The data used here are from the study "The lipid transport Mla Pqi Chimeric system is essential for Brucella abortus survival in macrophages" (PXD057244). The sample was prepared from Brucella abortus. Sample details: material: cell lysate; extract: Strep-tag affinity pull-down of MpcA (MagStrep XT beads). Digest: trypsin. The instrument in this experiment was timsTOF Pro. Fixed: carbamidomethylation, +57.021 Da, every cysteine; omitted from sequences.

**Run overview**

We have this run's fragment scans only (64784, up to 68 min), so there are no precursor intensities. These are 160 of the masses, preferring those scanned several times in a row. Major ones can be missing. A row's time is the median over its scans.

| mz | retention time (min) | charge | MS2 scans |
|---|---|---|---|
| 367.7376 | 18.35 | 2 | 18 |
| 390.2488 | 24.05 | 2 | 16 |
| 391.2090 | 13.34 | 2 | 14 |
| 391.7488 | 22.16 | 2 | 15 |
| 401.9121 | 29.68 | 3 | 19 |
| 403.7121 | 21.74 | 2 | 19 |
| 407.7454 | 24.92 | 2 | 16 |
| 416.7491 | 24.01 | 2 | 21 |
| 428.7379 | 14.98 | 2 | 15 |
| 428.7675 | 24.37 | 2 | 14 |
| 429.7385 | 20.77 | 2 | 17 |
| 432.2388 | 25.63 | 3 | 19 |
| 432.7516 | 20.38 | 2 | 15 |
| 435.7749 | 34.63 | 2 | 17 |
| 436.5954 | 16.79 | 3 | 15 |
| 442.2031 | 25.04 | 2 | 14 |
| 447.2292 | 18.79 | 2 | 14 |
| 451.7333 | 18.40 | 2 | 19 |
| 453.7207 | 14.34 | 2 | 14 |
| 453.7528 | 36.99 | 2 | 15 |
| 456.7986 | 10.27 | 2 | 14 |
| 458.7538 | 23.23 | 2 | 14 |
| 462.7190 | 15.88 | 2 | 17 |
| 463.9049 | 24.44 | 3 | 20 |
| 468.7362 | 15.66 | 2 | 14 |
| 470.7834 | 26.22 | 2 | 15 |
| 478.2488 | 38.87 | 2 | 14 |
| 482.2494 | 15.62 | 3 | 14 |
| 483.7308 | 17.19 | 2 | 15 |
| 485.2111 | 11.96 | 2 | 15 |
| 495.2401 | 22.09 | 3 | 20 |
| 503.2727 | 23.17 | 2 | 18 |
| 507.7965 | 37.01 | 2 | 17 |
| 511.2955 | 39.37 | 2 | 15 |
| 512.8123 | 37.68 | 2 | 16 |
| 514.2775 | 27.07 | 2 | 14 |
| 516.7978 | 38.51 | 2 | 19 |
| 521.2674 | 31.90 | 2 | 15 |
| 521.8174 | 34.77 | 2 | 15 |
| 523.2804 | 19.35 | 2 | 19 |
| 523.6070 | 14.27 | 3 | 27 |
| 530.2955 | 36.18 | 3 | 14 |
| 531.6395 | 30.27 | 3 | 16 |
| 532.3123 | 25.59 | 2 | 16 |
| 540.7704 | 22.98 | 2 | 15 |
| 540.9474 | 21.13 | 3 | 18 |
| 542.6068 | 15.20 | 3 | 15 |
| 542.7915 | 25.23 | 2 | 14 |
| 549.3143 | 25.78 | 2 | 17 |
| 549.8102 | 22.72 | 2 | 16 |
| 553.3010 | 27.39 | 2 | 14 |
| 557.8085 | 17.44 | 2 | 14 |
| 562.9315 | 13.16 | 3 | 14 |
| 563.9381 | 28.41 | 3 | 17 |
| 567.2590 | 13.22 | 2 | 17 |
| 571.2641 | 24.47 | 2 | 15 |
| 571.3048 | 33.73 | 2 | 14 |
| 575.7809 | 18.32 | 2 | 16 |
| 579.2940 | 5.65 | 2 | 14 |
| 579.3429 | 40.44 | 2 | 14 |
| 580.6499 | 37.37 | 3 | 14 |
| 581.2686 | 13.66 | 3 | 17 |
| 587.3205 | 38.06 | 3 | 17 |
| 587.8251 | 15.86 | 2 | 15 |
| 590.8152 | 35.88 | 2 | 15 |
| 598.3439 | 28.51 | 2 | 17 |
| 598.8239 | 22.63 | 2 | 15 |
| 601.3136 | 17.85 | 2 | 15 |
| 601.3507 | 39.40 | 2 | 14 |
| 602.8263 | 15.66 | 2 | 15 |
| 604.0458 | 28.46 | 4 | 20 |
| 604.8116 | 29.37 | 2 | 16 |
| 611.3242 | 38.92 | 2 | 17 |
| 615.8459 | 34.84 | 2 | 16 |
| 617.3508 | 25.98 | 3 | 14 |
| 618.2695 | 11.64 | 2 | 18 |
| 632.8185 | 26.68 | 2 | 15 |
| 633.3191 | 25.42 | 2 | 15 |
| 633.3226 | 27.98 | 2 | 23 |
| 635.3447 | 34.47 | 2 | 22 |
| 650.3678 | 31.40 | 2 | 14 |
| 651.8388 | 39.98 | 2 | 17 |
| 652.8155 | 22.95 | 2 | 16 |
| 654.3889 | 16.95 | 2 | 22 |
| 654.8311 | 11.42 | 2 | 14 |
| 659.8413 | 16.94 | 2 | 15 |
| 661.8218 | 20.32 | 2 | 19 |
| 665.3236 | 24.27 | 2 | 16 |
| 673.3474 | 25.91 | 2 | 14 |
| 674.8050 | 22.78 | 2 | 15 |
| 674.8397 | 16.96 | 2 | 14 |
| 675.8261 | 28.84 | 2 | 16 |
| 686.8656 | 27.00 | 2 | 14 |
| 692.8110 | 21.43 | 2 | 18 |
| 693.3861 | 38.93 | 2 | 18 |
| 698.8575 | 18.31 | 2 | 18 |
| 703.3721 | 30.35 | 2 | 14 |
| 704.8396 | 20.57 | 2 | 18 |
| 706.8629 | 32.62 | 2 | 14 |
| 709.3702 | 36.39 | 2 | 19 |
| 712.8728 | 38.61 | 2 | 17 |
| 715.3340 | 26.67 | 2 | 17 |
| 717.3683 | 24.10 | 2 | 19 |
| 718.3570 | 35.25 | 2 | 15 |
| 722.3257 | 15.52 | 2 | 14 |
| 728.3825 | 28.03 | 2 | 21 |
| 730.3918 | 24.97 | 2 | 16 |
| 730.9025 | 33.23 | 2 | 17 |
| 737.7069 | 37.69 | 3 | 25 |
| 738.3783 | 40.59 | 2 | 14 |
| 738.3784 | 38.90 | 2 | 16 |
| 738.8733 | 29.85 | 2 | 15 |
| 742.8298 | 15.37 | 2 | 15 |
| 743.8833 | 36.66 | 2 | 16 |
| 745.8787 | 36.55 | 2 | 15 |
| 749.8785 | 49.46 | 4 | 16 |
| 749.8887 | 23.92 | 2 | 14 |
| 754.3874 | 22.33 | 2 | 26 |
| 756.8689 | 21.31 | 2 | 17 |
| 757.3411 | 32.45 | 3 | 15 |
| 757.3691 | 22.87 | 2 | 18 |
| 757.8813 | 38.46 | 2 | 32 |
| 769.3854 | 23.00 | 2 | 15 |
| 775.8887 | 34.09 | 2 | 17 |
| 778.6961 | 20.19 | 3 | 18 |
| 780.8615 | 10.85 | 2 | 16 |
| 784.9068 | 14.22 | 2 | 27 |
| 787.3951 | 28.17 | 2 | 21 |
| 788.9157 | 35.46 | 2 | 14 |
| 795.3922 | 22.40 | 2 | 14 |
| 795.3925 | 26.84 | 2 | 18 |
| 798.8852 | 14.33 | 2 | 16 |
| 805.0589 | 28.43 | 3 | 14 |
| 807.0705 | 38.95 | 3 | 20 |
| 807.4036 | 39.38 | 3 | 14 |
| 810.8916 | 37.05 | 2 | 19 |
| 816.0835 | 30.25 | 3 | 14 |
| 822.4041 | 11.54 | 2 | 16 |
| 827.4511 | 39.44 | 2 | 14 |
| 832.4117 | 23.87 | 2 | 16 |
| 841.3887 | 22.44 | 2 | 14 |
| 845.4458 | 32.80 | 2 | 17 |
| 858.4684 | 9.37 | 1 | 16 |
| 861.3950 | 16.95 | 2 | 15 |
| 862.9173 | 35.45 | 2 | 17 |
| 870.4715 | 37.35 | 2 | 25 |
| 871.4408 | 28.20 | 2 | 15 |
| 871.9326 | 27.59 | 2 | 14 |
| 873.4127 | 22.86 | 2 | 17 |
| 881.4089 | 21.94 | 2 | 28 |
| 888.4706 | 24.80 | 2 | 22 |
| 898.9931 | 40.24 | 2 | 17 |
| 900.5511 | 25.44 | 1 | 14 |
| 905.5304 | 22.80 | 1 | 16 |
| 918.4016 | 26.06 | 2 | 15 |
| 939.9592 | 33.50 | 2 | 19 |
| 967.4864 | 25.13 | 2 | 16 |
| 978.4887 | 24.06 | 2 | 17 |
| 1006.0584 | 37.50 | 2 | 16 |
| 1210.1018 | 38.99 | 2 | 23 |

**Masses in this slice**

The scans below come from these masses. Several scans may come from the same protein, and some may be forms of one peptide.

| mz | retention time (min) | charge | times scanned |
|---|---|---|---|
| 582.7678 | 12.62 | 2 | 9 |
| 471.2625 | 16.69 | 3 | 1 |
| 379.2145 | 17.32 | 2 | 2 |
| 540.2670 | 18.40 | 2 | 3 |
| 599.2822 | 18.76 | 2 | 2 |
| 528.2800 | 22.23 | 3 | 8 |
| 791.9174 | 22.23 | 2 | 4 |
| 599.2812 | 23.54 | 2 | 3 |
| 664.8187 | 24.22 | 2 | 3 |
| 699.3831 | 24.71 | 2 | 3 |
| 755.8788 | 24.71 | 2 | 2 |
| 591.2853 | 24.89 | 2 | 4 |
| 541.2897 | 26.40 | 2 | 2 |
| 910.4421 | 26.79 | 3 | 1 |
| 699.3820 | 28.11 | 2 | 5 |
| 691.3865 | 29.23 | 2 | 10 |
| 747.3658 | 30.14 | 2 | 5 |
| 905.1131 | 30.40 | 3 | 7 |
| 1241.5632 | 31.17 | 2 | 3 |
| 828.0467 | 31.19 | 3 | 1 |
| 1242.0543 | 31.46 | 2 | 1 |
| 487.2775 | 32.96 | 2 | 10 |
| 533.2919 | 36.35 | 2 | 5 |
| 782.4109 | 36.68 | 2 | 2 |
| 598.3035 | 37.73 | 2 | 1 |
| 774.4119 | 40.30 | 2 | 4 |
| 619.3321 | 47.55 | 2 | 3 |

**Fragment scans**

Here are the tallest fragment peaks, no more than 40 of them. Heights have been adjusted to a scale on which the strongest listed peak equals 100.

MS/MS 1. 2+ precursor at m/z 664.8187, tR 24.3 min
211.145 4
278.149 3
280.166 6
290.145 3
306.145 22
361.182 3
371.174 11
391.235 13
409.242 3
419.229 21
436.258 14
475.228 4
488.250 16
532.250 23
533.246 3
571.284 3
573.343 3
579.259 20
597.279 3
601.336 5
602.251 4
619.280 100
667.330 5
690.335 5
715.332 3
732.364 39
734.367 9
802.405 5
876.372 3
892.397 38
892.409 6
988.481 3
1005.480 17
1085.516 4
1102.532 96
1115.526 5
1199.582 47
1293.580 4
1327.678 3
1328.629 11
What each peak is: 619.280 y6 | 1102.532 y10 | 1199.582 y11 | 732.364 y7 | 892.397 y8 | 532.250 y5 | 306.145 b3-18 | 419.229 b4-18 | 579.259 b5-18 | 1005.480 y9 | 1328.629 prec | 371.174 internal PLC | 475.228 y4 | 602.251 y6-17 | 211.145 internal PL | 1085.516 y10-17 | 597.279 b5 | 290.145 y2 | 361.182 y3 | 715.332 y7-17
Best match: EPPLCISGNADR
Probability: 99%
Source protein: Catalase (katA, P0A327)

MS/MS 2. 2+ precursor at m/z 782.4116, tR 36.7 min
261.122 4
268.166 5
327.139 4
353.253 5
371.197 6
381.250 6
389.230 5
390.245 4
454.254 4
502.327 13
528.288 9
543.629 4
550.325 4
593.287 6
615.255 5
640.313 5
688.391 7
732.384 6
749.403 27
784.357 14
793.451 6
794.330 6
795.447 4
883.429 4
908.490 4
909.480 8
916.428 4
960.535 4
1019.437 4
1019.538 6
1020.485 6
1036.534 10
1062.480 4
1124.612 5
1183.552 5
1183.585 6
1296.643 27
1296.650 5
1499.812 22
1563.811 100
What each peak is: 1563.811 prec | 502.327 y4 | 1036.534 y8 | 528.288 b5 | 381.250 b4 | 793.451 y6 | 268.166 b3 | 640.313 y10-17(2+) | 353.253 a4 | 1296.650 y10 | 1183.552 y9 | 1062.480 b9 | 916.428 b8-18 | 908.490 y7
Best match: GPILM(ox)QDYQLIEK
Probability: 99%
Source protein: Catalase (katA, P0A327)

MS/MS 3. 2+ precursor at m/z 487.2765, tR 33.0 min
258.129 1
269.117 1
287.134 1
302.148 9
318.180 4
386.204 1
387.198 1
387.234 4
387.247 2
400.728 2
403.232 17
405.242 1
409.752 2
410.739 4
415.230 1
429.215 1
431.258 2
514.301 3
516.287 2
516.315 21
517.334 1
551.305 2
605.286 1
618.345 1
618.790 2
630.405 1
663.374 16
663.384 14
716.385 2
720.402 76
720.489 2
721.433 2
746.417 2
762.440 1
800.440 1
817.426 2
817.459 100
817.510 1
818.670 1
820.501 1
What each peak is: 817.459 y7 | 720.402 y6 | 516.315 y4 | 403.232 y3 | 663.384 y5 | 302.148 internal PGF | 318.180 internal GFI | 514.301 internal PGFIV | 287.134 y2-17 | 386.204 y3-17
Best match: GVPGFIVER
Probability: 99%
Source protein: Catalase (katA, P0A327)

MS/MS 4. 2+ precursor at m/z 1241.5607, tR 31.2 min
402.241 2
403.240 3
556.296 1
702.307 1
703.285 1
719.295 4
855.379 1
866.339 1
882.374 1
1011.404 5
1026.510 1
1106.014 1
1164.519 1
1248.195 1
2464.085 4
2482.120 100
What each peak is: 2482.120 prec | 1011.404 b9 | 719.295 b7 | 402.241 y4 | 882.374 b8 | 1026.510 y10
Best match: TGNPDAYYEPNSFNGPVEQPSAK
Probability: 60%
Source protein: Catalase (katA, P0A327), if the peptide is right

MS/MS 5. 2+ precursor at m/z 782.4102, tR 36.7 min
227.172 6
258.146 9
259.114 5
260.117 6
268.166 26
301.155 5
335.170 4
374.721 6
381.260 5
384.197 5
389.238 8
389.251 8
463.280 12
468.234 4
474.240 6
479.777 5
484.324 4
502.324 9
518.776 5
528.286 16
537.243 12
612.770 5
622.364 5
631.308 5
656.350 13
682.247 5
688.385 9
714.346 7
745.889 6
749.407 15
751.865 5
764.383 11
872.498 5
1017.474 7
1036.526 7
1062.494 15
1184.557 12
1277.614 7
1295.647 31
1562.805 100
Same precursor as scan 2 and at about the same time. The peaks in common include that scan's b3, b5, b9, y4 and y8.
What each peak is: 268.166 b3 | 528.286 b5 | 1062.494 b9 | 656.350 b6 | 502.324 y4 | 258.146 y2-18 | 389.238 y3 | 714.346 internal PILM(ox)QD | 1036.526 y8 | 518.776 y8(2+)
Best match: GPILM(ox)QDYQLIEK
Probability: 90%
Source protein: Catalase (katA, P0A327)

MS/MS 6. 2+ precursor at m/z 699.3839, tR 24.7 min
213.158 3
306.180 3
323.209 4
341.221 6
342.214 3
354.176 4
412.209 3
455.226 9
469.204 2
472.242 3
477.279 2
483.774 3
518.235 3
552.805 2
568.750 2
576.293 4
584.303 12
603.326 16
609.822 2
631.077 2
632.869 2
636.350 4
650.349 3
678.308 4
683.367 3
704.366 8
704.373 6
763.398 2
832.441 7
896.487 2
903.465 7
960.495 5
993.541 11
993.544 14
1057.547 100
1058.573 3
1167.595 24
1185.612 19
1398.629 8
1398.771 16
What each peak is: 1057.547 y10 | 1167.595 y11-18 | 1185.612 y11 | 603.326 y5 | 993.544 y10-64 | 584.303 y11-18(2+) | 455.226 internal PGAQT | 832.441 y7 | 903.465 y8 | 704.373 y6 | 341.221 b3 | 960.495 y9 | 323.209 b3-18 | 354.176 internal QPGA | 213.158 b2 | 342.214 y3-17 | 472.242 y9-17(2+) | 477.279 b5-18
Best match: VLQPGAQTPM(ox)LAR
Probability: 99%
Source protein: Catalase (katA, P0A327)

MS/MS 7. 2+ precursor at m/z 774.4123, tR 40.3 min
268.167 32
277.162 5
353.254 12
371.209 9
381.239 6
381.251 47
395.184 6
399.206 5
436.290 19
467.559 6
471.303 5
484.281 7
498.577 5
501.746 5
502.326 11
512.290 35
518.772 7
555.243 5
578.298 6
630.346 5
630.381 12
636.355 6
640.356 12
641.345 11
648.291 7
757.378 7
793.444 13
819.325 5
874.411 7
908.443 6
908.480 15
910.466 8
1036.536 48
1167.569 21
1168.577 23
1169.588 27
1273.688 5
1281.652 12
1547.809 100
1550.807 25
Relative to scan 5, the neutral mass is about 16.00 Da lighter. The peaks in common include scan 5's b3, y4, y8 and y8(2+). Moved by the same mass: scan 5's b5 to 512.290, b6 to 640.356.
What each peak is: 1036.536 y8 | 381.251 b4 | 512.290 b5 | 268.167 b3 | 1169.588 y9 M+2 | 1168.577 y9 M+1 | 1167.569 y9 | 908.480 y7 | 793.444 y6 | 630.381 y5 | 640.356 b6 | 353.254 a4 | 502.326 y4 | 484.281 internal QLIE | 518.772 y8(2+)
Best match: GPILMQDYQLIEK
Probability: 99%
Source protein: Catalase (katA, P0A327)

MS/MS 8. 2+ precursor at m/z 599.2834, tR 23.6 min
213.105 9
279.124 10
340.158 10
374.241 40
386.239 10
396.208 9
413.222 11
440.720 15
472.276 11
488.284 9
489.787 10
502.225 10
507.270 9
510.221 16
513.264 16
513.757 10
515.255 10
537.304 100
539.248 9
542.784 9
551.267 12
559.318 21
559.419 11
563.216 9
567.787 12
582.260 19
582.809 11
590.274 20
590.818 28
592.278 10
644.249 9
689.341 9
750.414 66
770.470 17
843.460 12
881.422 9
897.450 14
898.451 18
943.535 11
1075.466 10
What each peak is: 537.304 y5 | 750.414 y7 | 374.241 y4 | 590.274 prec-18(2+) | 513.264 y9(2+) | 440.720 y8-17(2+) | 897.450 y8
Best match: DGQM(ox)NVYGGIK
Probability: 99%
Source protein: Catalase (katA, P0A327)

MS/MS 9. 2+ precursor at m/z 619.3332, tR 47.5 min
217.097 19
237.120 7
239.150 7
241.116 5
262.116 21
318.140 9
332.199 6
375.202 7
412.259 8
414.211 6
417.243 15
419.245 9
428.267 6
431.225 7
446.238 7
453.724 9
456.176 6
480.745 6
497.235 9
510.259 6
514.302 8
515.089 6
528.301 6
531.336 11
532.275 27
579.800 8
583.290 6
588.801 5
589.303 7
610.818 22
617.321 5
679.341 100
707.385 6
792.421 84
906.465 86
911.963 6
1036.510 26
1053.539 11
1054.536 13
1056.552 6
What each peak is: 679.341 y6 | 906.465 y8 | 792.421 y7 | 532.275 y5 | 1036.510 y9-17 | 610.818 prec-17(2+) | 262.116 internal FN | 417.243 y4 | 1054.536 y9 M+1 | 1053.539 y9 | 446.238 b4 | 375.202 internal LFN | 332.199 b3
Best match: ALFNLFDAAQK
Probability: 99%
Source protein: Catalase (katA, P0A327)

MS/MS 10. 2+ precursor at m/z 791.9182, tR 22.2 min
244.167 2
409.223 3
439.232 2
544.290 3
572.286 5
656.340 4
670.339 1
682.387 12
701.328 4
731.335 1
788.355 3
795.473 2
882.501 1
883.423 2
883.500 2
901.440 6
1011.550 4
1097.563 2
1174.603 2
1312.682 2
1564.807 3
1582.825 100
What each peak is: 1582.825 prec | 682.387 y6 | 901.440 b8 | 572.286 b5 | 1011.550 y9 | 656.340 y11(2+) | 701.328 b6 | 409.223 b4 | 788.355 b7 | 544.290 a5 | 795.473 y7 | 1174.603 y10 | 883.423 b8-18 | 1097.563 b10 | 244.167 y2 | 439.232 internal PVNQ | 882.501 y8 | 670.339 b12(2+)
Best match: LGTHYESIPVNQPK
Probability: 99%
Source protein: Catalase (katA, P0A327)

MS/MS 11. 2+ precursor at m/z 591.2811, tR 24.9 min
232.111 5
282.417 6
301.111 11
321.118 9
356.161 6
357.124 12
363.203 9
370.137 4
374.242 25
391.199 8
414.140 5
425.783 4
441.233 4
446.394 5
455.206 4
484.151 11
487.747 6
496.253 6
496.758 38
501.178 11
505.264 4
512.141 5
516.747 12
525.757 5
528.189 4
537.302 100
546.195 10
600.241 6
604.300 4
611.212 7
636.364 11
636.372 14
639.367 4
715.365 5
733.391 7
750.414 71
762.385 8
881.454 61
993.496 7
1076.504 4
Relative to scan 8, this peptide measures about 16.00 Da lighter. Recurring here: scan 8's y4, y5 and y7. Moved by the same mass, divided by the ion's charge: scan 8's y8 to 881.454, y9(2+) to 505.264.
What each peak is: 537.302 y5 | 750.414 y7 | 881.454 y8 | 374.242 y4 | 636.372 y6 | 301.111 b3 | 546.195 b5 | 391.199 internal YGGI | 733.391 y7-17 | 414.140 b4-18 | 441.233 y8(2+) | 505.264 y9(2+) | 528.189 b5-18
Best match: DGQMNVYGGIK
Probability: 90%
Source protein: Catalase (katA, P0A327)

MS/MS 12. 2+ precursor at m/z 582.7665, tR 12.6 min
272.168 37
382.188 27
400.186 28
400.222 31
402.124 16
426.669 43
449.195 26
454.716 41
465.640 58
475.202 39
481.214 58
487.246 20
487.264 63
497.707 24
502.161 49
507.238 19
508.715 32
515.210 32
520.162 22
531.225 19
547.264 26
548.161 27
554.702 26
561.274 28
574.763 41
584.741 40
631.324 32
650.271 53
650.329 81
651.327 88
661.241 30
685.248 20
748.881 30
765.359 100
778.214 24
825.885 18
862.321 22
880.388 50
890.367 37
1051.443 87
What each peak is: 765.359 y6 | 1051.443 y9 | 650.329 y5 | 487.264 y4 | 880.388 y7 | 272.168 y2 | 515.210 b5 | 661.241 b6-17 | 400.186 b4 | 497.707 y8(2+) | 402.124 internal GNDD
Best match: IGNDDYSQPR
Probability: 99%
Source protein: Catalase (katA, P0A327)

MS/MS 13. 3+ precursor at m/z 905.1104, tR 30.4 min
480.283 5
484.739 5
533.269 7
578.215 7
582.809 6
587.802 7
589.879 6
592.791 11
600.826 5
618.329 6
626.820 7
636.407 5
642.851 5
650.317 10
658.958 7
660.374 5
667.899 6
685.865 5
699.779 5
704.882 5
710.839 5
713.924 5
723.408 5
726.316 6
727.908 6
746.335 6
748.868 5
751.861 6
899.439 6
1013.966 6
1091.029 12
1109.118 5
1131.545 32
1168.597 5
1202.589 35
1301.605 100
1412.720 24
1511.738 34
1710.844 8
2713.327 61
What each peak is: 1301.605 y12 | 2713.327 prec | 1202.589 b12 | 1511.738 y14 | 1131.545 b11 | 1412.720 b14 | 1091.029 b21(2+) | 592.791 b12-18(2+) | 650.317 b13(2+) | 1710.844 y17 | 533.269 y5 | 899.439 y18(2+)
Best match: TDRPIMTTSAGAPIPDNQNSLTAGER
Probability: 90%
Source protein: Catalase (katA, P0A327)

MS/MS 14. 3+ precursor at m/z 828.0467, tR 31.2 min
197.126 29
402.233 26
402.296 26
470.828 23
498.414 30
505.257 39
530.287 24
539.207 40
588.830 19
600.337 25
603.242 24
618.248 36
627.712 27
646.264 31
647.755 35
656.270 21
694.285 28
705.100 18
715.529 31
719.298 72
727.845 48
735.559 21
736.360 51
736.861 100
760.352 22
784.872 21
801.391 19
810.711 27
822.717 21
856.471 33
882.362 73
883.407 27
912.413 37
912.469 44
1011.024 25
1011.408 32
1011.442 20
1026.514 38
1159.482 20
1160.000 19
What each peak is: 882.362 b8 | 719.298 b7 | 736.360 y14(2+) | 727.845 y14-17(2+) | 912.469 y9 | 539.207 b6-17 | 505.257 y10-17(2+) | 1026.514 y10 | 1011.408 b9 | 402.233 y4 | 530.287 y5
Best match: TGNPDAYYEPNSFNGPVEQPSAK
Probability: 90%
Source protein: Catalase (katA, P0A327)

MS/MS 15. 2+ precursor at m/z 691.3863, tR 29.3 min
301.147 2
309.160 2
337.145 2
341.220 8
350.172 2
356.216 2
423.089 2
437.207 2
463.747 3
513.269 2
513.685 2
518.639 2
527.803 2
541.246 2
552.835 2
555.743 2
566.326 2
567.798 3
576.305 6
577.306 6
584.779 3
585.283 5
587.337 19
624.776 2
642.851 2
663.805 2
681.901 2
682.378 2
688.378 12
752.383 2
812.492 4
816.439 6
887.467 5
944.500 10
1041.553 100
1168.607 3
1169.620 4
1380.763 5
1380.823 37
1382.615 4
Compared with scan 6, this peptide measures about 16.00 Da lighter. The peaks in common include that scan's b3. Moved by the same mass: that scan's y5 to 587.337, y6 to 688.378, y7 to 816.439, y8 to 887.467, y9 to 944.500.
What each peak is: 1041.553 y10 | 587.337 y5 | 688.378 y6 | 944.500 y9 | 341.220 b3 | 816.439 y7 | 576.305 y11-18(2+) | 887.467 y8 | 1169.620 y11 | 463.747 y9-18(2+) | 682.378 prec-18(2+) | 566.326 b6
Best match: VLQPGAQTPMLAR
Probability: 99%
Source protein: Catalase (katA, P0A327)

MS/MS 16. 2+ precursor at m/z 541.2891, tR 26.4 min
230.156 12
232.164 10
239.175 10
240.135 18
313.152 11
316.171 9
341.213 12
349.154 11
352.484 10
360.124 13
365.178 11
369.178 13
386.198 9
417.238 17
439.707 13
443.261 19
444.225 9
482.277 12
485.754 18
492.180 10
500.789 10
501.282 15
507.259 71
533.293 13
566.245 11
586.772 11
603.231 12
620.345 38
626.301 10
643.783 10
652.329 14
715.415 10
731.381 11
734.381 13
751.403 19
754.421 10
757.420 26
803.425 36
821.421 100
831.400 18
What each peak is: 821.421 y8 | 507.259 y5 | 620.345 y6 | 757.420 y8-64 | 443.261 y5-64 | 734.381 y7 | 365.178 y3 | 444.225 b4-18
Best match: LFSNIAAAM(ox)K
Probability: 99%
Source protein: Catalase (katA, P0A327)

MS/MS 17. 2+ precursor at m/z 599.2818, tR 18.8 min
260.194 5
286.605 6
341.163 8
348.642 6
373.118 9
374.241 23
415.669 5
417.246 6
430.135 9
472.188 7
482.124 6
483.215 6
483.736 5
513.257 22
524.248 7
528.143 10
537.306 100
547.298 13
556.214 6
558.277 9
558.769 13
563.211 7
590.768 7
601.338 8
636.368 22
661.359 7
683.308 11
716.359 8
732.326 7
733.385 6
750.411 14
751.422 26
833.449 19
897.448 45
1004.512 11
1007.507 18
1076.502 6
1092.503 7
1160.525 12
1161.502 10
The same precursor as scan 8, but 5 min earlier. Recurring here: scan 8's y4, y5, y7, y8 and y9(2+).
What each peak is: 537.306 y5 | 897.448 y8 | 374.241 y4 | 513.257 y9(2+) | 636.368 y6 | 833.449 y8-64 | 750.411 y7 | 430.135 b4-18 | 590.768 prec-17(2+) | 733.385 y7-17 | 260.194 y2
Best match: DGQM(ox)NVYGGIK
Probability: 99%
Source protein: Catalase (katA, P0A327)

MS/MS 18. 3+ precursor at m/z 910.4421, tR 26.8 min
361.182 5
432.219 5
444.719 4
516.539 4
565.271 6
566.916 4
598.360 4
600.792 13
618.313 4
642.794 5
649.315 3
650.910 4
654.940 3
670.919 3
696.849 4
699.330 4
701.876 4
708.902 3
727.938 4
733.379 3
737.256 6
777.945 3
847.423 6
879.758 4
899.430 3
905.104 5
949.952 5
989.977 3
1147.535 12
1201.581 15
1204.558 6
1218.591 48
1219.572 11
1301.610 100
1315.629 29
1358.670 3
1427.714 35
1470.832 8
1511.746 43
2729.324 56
Against scan 13, this peptide measures about 16.00 Da heavier. The peaks in common include scan 13's y12, y14 and y18(2+). Moved by the same mass: that scan's b11 to 1147.535, b12 to 1218.591.
What each peak is: 1301.610 y12 | 2729.324 prec | 1218.591 b12 | 1511.746 y14 | 1315.629 b13 | 600.792 b12-18(2+) | 1147.535 b11 | 847.423 y8 | 1204.558 y11 | 565.271 b11-18(2+) | 642.794 y12-17(2+) | 432.219 y4 | 361.182 y3 | 949.952 y19(2+) | 699.330 y13-17(2+) | 989.977 b19-18(2+) | 649.315 b13-18(2+) | 733.379 y7 | 899.430 y18(2+)
Best match: TDRPIM(ox)TTSAGAPIPDNQNSLTAGER
Probability: 90%
Source protein: Catalase (katA, P0A327)

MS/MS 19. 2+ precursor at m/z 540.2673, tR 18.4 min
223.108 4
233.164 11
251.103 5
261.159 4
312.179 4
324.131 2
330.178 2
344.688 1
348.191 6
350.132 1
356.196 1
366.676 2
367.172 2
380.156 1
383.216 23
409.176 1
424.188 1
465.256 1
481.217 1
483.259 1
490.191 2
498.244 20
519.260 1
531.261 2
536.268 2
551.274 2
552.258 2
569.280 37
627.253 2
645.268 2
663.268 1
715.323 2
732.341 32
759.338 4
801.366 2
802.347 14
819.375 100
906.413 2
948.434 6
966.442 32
What each peak is: 819.375 y7 | 569.280 y5 | 966.442 y8 | 732.341 y6 | 383.216 y3 | 498.244 y4 | 802.347 y7-17 | 233.164 a2 | 948.434 y8-18 | 348.191 b3 | 251.103 internal SY | 223.108 internal SY-28 | 312.179 y2 | 261.159 b2 | 330.178 b3-18 | 551.274 y5-18 | 366.676 y6(2+) | 324.131 internal DAH | 801.366 y7-18 | 552.258 y5-17 | 531.261 prec-18(2+) | 715.323 y6-17 | 481.217 y4-17 | 350.132 internal YAD
Best match: IFSYADAHR
Probability: 99%
Source protein: Catalase (katA, P0A327)

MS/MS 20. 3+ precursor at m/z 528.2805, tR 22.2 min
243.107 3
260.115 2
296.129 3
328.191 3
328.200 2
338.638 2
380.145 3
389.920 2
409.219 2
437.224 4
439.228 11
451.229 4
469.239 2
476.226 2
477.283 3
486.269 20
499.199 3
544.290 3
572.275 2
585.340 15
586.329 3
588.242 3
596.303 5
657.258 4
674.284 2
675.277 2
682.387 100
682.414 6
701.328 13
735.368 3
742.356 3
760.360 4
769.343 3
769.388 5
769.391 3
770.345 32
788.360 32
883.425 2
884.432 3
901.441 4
The same neutral mass as scan 10, in a different charge state and at about the same time. The peaks in common include scan 10's b4, b5, b6, b7, b8 and y6.
What each peak is: 682.387 y6 | 788.360 b7 | 770.345 b7-18 | 486.269 y4 | 585.340 y5 | 701.328 b6 | 439.228 internal PVNQ | 901.441 b8 | 451.229 b8(2+) | 760.360 a7 | 735.368 y13(2+) | 544.290 a5 | 380.145 internal YES | 469.239 y4-17 | 883.425 b8-18 | 409.219 b4 | 572.275 b5
Best match: LGTHYESIPVNQPK
Probability: 99%
Source protein: Catalase (katA, P0A327)

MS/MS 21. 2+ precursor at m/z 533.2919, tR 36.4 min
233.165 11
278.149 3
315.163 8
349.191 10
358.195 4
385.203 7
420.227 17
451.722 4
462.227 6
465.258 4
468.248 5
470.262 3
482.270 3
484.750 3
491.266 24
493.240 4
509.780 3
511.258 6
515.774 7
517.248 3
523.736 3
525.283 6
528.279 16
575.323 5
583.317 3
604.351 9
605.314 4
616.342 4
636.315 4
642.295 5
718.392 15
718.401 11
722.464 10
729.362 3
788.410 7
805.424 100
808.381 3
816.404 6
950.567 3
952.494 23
Compared with scan 16, the neutral mass is about 15.99 Da lighter. Shifted by that mass: scan 16's y3 to 349.191, y5 to 491.266, y6 to 604.351, y7 to 718.392, y8 to 805.424.
What each peak is: 805.424 y8 | 491.266 y5 | 952.494 y9 | 420.227 y4 | 718.392 y7 | 233.165 a2 | 349.191 y3 | 604.351 y6 | 788.410 y8-17 | 575.323 b5 | 278.149 y2
Best match: LFSNIAAAMK
Probability: 99%
Source protein: Catalase (katA, P0A327)

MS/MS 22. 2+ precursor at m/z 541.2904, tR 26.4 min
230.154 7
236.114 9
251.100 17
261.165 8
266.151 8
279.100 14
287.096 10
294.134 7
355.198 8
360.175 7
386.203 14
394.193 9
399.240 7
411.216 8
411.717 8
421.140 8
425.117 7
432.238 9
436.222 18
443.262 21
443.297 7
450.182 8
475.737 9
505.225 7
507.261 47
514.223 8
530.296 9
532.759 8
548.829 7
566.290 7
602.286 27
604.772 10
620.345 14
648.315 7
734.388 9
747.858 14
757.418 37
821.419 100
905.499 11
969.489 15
The same precursor as scan 16 and at about the same time. Shared peaks include that scan's y5, y6, y7 and y8.
What each peak is: 821.419 y8 | 507.261 y5 | 757.418 y8-64 | 443.262 y5-64 | 436.222 y4 | 620.345 y6 | 386.203 internal SNIA | 475.737 y9-18(2+) | 734.388 y7 | 411.216 y8(2+)
Best match: LFSNIAAAM(ox)K
Probability: 99%
Source protein: Catalase (katA, P0A327)

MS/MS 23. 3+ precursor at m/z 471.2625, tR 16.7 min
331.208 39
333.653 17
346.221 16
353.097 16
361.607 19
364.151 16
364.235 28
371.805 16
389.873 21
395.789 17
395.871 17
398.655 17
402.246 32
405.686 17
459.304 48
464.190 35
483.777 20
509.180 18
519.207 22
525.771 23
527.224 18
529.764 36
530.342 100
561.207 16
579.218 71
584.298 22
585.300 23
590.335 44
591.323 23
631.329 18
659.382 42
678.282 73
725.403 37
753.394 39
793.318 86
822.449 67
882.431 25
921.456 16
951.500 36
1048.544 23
What each peak is: 530.342 y5 | 822.449 y7 | 459.304 y4 | 590.335 b5 | 659.382 y6 | 753.394 b6 | 725.403 a6 | 951.500 y8 | 364.235 b3 | 882.431 b7 | 1048.544 y9 | 519.207 internal PEYE | 584.298 y10-18(2+) | 527.224 internal HPEY | 395.871 y10(3+) | 346.221 b3-18 | 364.151 internal YEA
Best match: LIHPEYEAGVRK
Probability: 99%
Source protein: Catalase (katA, P0A327)

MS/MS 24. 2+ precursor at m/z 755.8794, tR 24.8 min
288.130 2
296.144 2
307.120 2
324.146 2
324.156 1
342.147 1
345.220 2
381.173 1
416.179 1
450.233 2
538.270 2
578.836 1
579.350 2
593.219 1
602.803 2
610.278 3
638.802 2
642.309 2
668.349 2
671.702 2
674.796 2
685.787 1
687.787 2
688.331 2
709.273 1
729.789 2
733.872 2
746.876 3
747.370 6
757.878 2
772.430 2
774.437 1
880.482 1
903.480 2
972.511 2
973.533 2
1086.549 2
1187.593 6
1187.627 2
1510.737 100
What each peak is: 1510.737 prec | 747.370 prec-17(2+) | 1187.593 y11 | 746.876 prec-18(2+) | 610.278 b5 | 324.146 b2 | 345.220 y3 | 772.430 y7 | 1086.549 y10 | 972.511 y9
Best match: HWTNAEAEQVIGR
Probability: 99%
Source protein: Catalase (katA, P0A327)

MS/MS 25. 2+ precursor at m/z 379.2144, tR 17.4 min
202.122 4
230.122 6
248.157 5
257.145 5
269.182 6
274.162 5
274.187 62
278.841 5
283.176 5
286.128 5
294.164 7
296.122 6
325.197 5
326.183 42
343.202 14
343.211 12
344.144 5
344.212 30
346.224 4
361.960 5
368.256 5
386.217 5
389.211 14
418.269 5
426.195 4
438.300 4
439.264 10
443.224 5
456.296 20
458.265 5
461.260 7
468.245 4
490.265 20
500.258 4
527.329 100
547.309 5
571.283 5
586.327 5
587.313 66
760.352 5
What each peak is: 587.313 y5 | 274.187 y2 | 490.265 y4 | 389.211 y3 | 294.164 y5(2+)
Best match: GLPTDVR
Probability: 95%
Source protein: Catalase (katA, P0A327)

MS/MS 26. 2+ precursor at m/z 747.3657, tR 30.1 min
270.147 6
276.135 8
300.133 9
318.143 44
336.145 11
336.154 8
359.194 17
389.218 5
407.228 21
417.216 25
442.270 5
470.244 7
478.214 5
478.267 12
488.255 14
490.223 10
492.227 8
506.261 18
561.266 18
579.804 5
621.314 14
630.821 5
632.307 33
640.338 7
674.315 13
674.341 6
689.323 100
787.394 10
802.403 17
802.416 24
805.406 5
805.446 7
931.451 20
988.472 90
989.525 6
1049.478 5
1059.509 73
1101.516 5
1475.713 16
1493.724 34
What each peak is: 689.323 y7 | 988.472 y10 | 1059.509 y11 | 318.143 b3-18 | 1493.724 prec | 632.307 y6 | 417.216 b4-18 | 931.451 y9 | 506.261 b5 | 561.266 y5 | 359.194 internal STVA | 802.403 y8 | 488.255 b5-18 | 621.314 y13-18(2+) | 674.315 b7-18 | 478.267 a5 | 490.223 y4 | 787.394 b8-18 | 336.154 b3 | 805.406 b8 | 1101.516 b12-18
Best match: FSTVAGELGAADAER
Probability: 99%
Source protein: Catalase (katA, P0A327)

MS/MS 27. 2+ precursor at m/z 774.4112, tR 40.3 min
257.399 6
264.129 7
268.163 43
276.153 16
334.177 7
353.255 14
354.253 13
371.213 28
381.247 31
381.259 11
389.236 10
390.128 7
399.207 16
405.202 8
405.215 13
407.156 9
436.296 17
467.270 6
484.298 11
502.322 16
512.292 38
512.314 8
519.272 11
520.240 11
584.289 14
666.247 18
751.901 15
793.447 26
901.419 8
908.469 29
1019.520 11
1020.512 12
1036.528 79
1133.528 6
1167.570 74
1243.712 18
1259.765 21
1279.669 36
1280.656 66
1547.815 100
The same precursor as scan 7 and at about the same time. The peaks in common include that scan's b3, b4, b5, y4, y6, y7, y8 and y9.
What each peak is: 1547.815 prec | 1036.528 y8 | 1167.570 y9 | 1280.656 y10 | 268.163 b3 | 512.292 b5 | 381.247 b4 | 908.469 y7 | 793.447 y6 | 276.153 y2 | 502.322 y4 | 353.255 a4 | 584.289 y9(2+) | 405.215 internal YQL | 520.240 internal DYQL | 1019.520 y8-17 | 389.236 y3 | 407.156 internal QDY | 901.419 b8-17
Best match: GPILMQDYQLIEK
Probability: 99%
Source protein: Catalase (katA, P0A327)

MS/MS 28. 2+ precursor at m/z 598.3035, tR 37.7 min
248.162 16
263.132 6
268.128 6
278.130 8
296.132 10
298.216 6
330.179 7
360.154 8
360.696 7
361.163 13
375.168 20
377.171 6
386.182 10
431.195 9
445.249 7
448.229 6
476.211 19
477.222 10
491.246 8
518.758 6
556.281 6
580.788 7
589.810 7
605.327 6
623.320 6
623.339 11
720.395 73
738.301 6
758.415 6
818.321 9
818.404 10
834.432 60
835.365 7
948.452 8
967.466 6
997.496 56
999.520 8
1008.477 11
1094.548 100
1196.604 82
What each peak is: 1094.548 y9 | 720.395 y6 | 834.432 y7 | 997.496 y8 | 375.168 internal PYN | 476.211 b4 | 248.162 y2 | 623.339 y5 | 818.321 b7-17 | 360.154 internal PFD | 948.452 b8 | 835.365 b7 | 360.696 y6(2+) | 605.327 y5-18
Best match: TPYNPFDLTK
Probability: 99%
Source protein: Catalase (katA, P0A327)

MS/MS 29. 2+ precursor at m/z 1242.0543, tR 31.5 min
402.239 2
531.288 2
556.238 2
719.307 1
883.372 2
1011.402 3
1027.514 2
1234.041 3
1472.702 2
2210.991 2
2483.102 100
Against scan 14, the neutral mass is about 0.98 Da heavier. Recurring here: that scan's b7, b9 and y4.
What each peak is: 2483.102 prec | 1011.402 b9 | 402.239 y4 | 1472.702 y14 | 2210.991 y20 | 556.238 b6 | 1027.514 y10 | 719.307 b7
Best match: TGNPDAYYEPNSFN(deam)GPVEQPSAK
Probability: 60%
Other contenders: TGNPDAYYEPNSFNGPVEQ(deam)PSAK 20%
The site of the modification is ambiguous.
Source protein: Catalase (katA, P0A327), if the peptide is right

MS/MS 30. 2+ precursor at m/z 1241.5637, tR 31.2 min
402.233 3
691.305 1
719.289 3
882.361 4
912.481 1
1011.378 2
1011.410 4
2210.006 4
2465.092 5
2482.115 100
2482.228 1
Same neutral mass as scan 14, at another charge and at about the same time. Recurring here: that scan's b7, b8, b9, y4 and y9.
What each peak is: 2482.115 prec | 2210.006 y20 | 1011.410 b9 | 882.361 b8 | 402.233 y4 | 719.289 b7 | 912.481 y9 | 691.305 a7
Best match: TGNPDAYYEPNSFNGPVEQPSAK
Probability: 90%
Source protein: Catalase (katA, P0A327)

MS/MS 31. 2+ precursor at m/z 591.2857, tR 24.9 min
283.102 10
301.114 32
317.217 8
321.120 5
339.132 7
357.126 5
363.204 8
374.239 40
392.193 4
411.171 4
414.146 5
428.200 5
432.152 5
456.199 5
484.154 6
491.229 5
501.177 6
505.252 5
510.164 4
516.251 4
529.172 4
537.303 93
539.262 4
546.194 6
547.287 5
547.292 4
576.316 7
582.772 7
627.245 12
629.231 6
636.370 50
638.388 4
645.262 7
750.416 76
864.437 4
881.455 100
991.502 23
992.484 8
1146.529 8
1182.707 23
The same precursor as scan 11 and at about the same time. The peaks in common include that scan's b3, b5, y4, y5, y6, y7, y8 and y9(2+).
What each peak is: 881.455 y8 | 537.303 y5 | 750.416 y7 | 636.370 y6 | 374.239 y4 | 301.114 b3 | 627.245 b6-18 | 283.102 b3-18 | 992.484 y9-17 | 317.217 y3 | 645.262 b6 | 582.772 prec-17(2+) | 546.194 b5 | 432.152 b4 | 505.252 y9(2+) | 414.146 b4-18 | 864.437 y8-17 | 529.172 b5-17
Best match: DGQMNVYGGIK
Probability: 99%
Source protein: Catalase (katA, P0A327)

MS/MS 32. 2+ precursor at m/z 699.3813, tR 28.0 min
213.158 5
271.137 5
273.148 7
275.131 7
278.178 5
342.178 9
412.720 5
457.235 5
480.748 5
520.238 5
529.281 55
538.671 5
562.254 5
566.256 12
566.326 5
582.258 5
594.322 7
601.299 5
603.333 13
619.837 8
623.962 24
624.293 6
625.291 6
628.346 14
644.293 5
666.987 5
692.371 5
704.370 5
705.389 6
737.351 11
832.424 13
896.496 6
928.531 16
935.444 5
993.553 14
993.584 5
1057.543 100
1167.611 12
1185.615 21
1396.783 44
Same precursor as scan 6, but 3 min later. Recurring here: that scan's b2, y5, y6, y7, y10 and y11.
What each peak is: 1057.543 y10 | 529.281 y10(2+) | 1185.615 y11 | 603.333 y5 | 832.424 y7 | 1167.611 y11-18 | 896.496 y9-64 | 213.158 b2 | 566.326 b6 | 480.748 y9(2+) | 704.370 y6
Best match: VLQPGAQTPM(ox)LAR
Probability: 99%
Source protein: Catalase (katA, P0A327)

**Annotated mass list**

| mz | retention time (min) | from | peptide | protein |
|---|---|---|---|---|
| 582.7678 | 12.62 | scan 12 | IGNDDYSQPR | katA |
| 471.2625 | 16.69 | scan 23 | LIHPEYEAGVRK | katA |
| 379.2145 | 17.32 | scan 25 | GLPTDVR | katA |
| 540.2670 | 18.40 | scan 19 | IFSYADAHR | katA |
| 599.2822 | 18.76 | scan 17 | DGQM(ox)NVYGGIK | katA |
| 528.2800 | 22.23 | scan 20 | LGTHYESIPVNQPK | katA |
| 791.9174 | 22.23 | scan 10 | LGTHYESIPVNQPK | katA |
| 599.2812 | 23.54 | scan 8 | DGQM(ox)NVYGGIK | katA |
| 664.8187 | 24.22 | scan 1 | EPPLCISGNADR | katA |
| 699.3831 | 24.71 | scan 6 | VLQPGAQTPM(ox)LAR | katA |
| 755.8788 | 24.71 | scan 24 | HWTNAEAEQVIGR | katA |
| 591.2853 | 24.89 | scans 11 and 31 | DGQMNVYGGIK | katA |
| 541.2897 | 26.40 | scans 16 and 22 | LFSNIAAAM(ox)K | katA |
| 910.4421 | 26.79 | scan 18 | TDRPIM(ox)TTSAGAPIPDNQNSLTAGER | katA |
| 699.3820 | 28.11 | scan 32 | VLQPGAQTPM(ox)LAR | katA |
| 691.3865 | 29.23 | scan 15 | VLQPGAQTPMLAR | katA |
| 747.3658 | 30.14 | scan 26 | FSTVAGELGAADAER | katA |
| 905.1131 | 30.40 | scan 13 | TDRPIMTTSAGAPIPDNQNSLTAGER | katA |
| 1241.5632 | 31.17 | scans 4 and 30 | TGNPDAYYEPNSFNGPVEQPSAK | katA |
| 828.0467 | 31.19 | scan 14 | TGNPDAYYEPNSFNGPVEQPSAK | katA |
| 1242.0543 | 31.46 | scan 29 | TGNPDAYYEPNSFN(deam)GPVEQPSAK (uncertain) | katA, if the peptide is right |
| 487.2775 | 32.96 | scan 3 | GVPGFIVER | katA |
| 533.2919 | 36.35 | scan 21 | LFSNIAAAMK | katA |
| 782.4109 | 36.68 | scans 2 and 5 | GPILM(ox)QDYQLIEK | katA |
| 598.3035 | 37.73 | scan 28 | TPYNPFDLTK | katA |
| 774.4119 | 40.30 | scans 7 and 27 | GPILMQDYQLIEK | katA |
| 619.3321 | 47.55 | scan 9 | ALFNLFDAAQK | katA |

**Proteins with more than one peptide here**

- Scans 1, 2, 3, 5, 6, 7, 8, 9, 10, 11, 12, 13, 14, 15, 16, 17, 18, 19, 20, 21, 22, 23, 24, 25, 26, 27, 28, 30, 31 and 32: 17 peptides of Catalase (katA, P0A327). These scans cover residues 2-40, 79-106, 183-189, 223-235, 271-280, 334-342, 345-358, 367-412, 417-437, 440-458 and 465-476 of its 499 residues. Scans 4 and 29 may belong here too.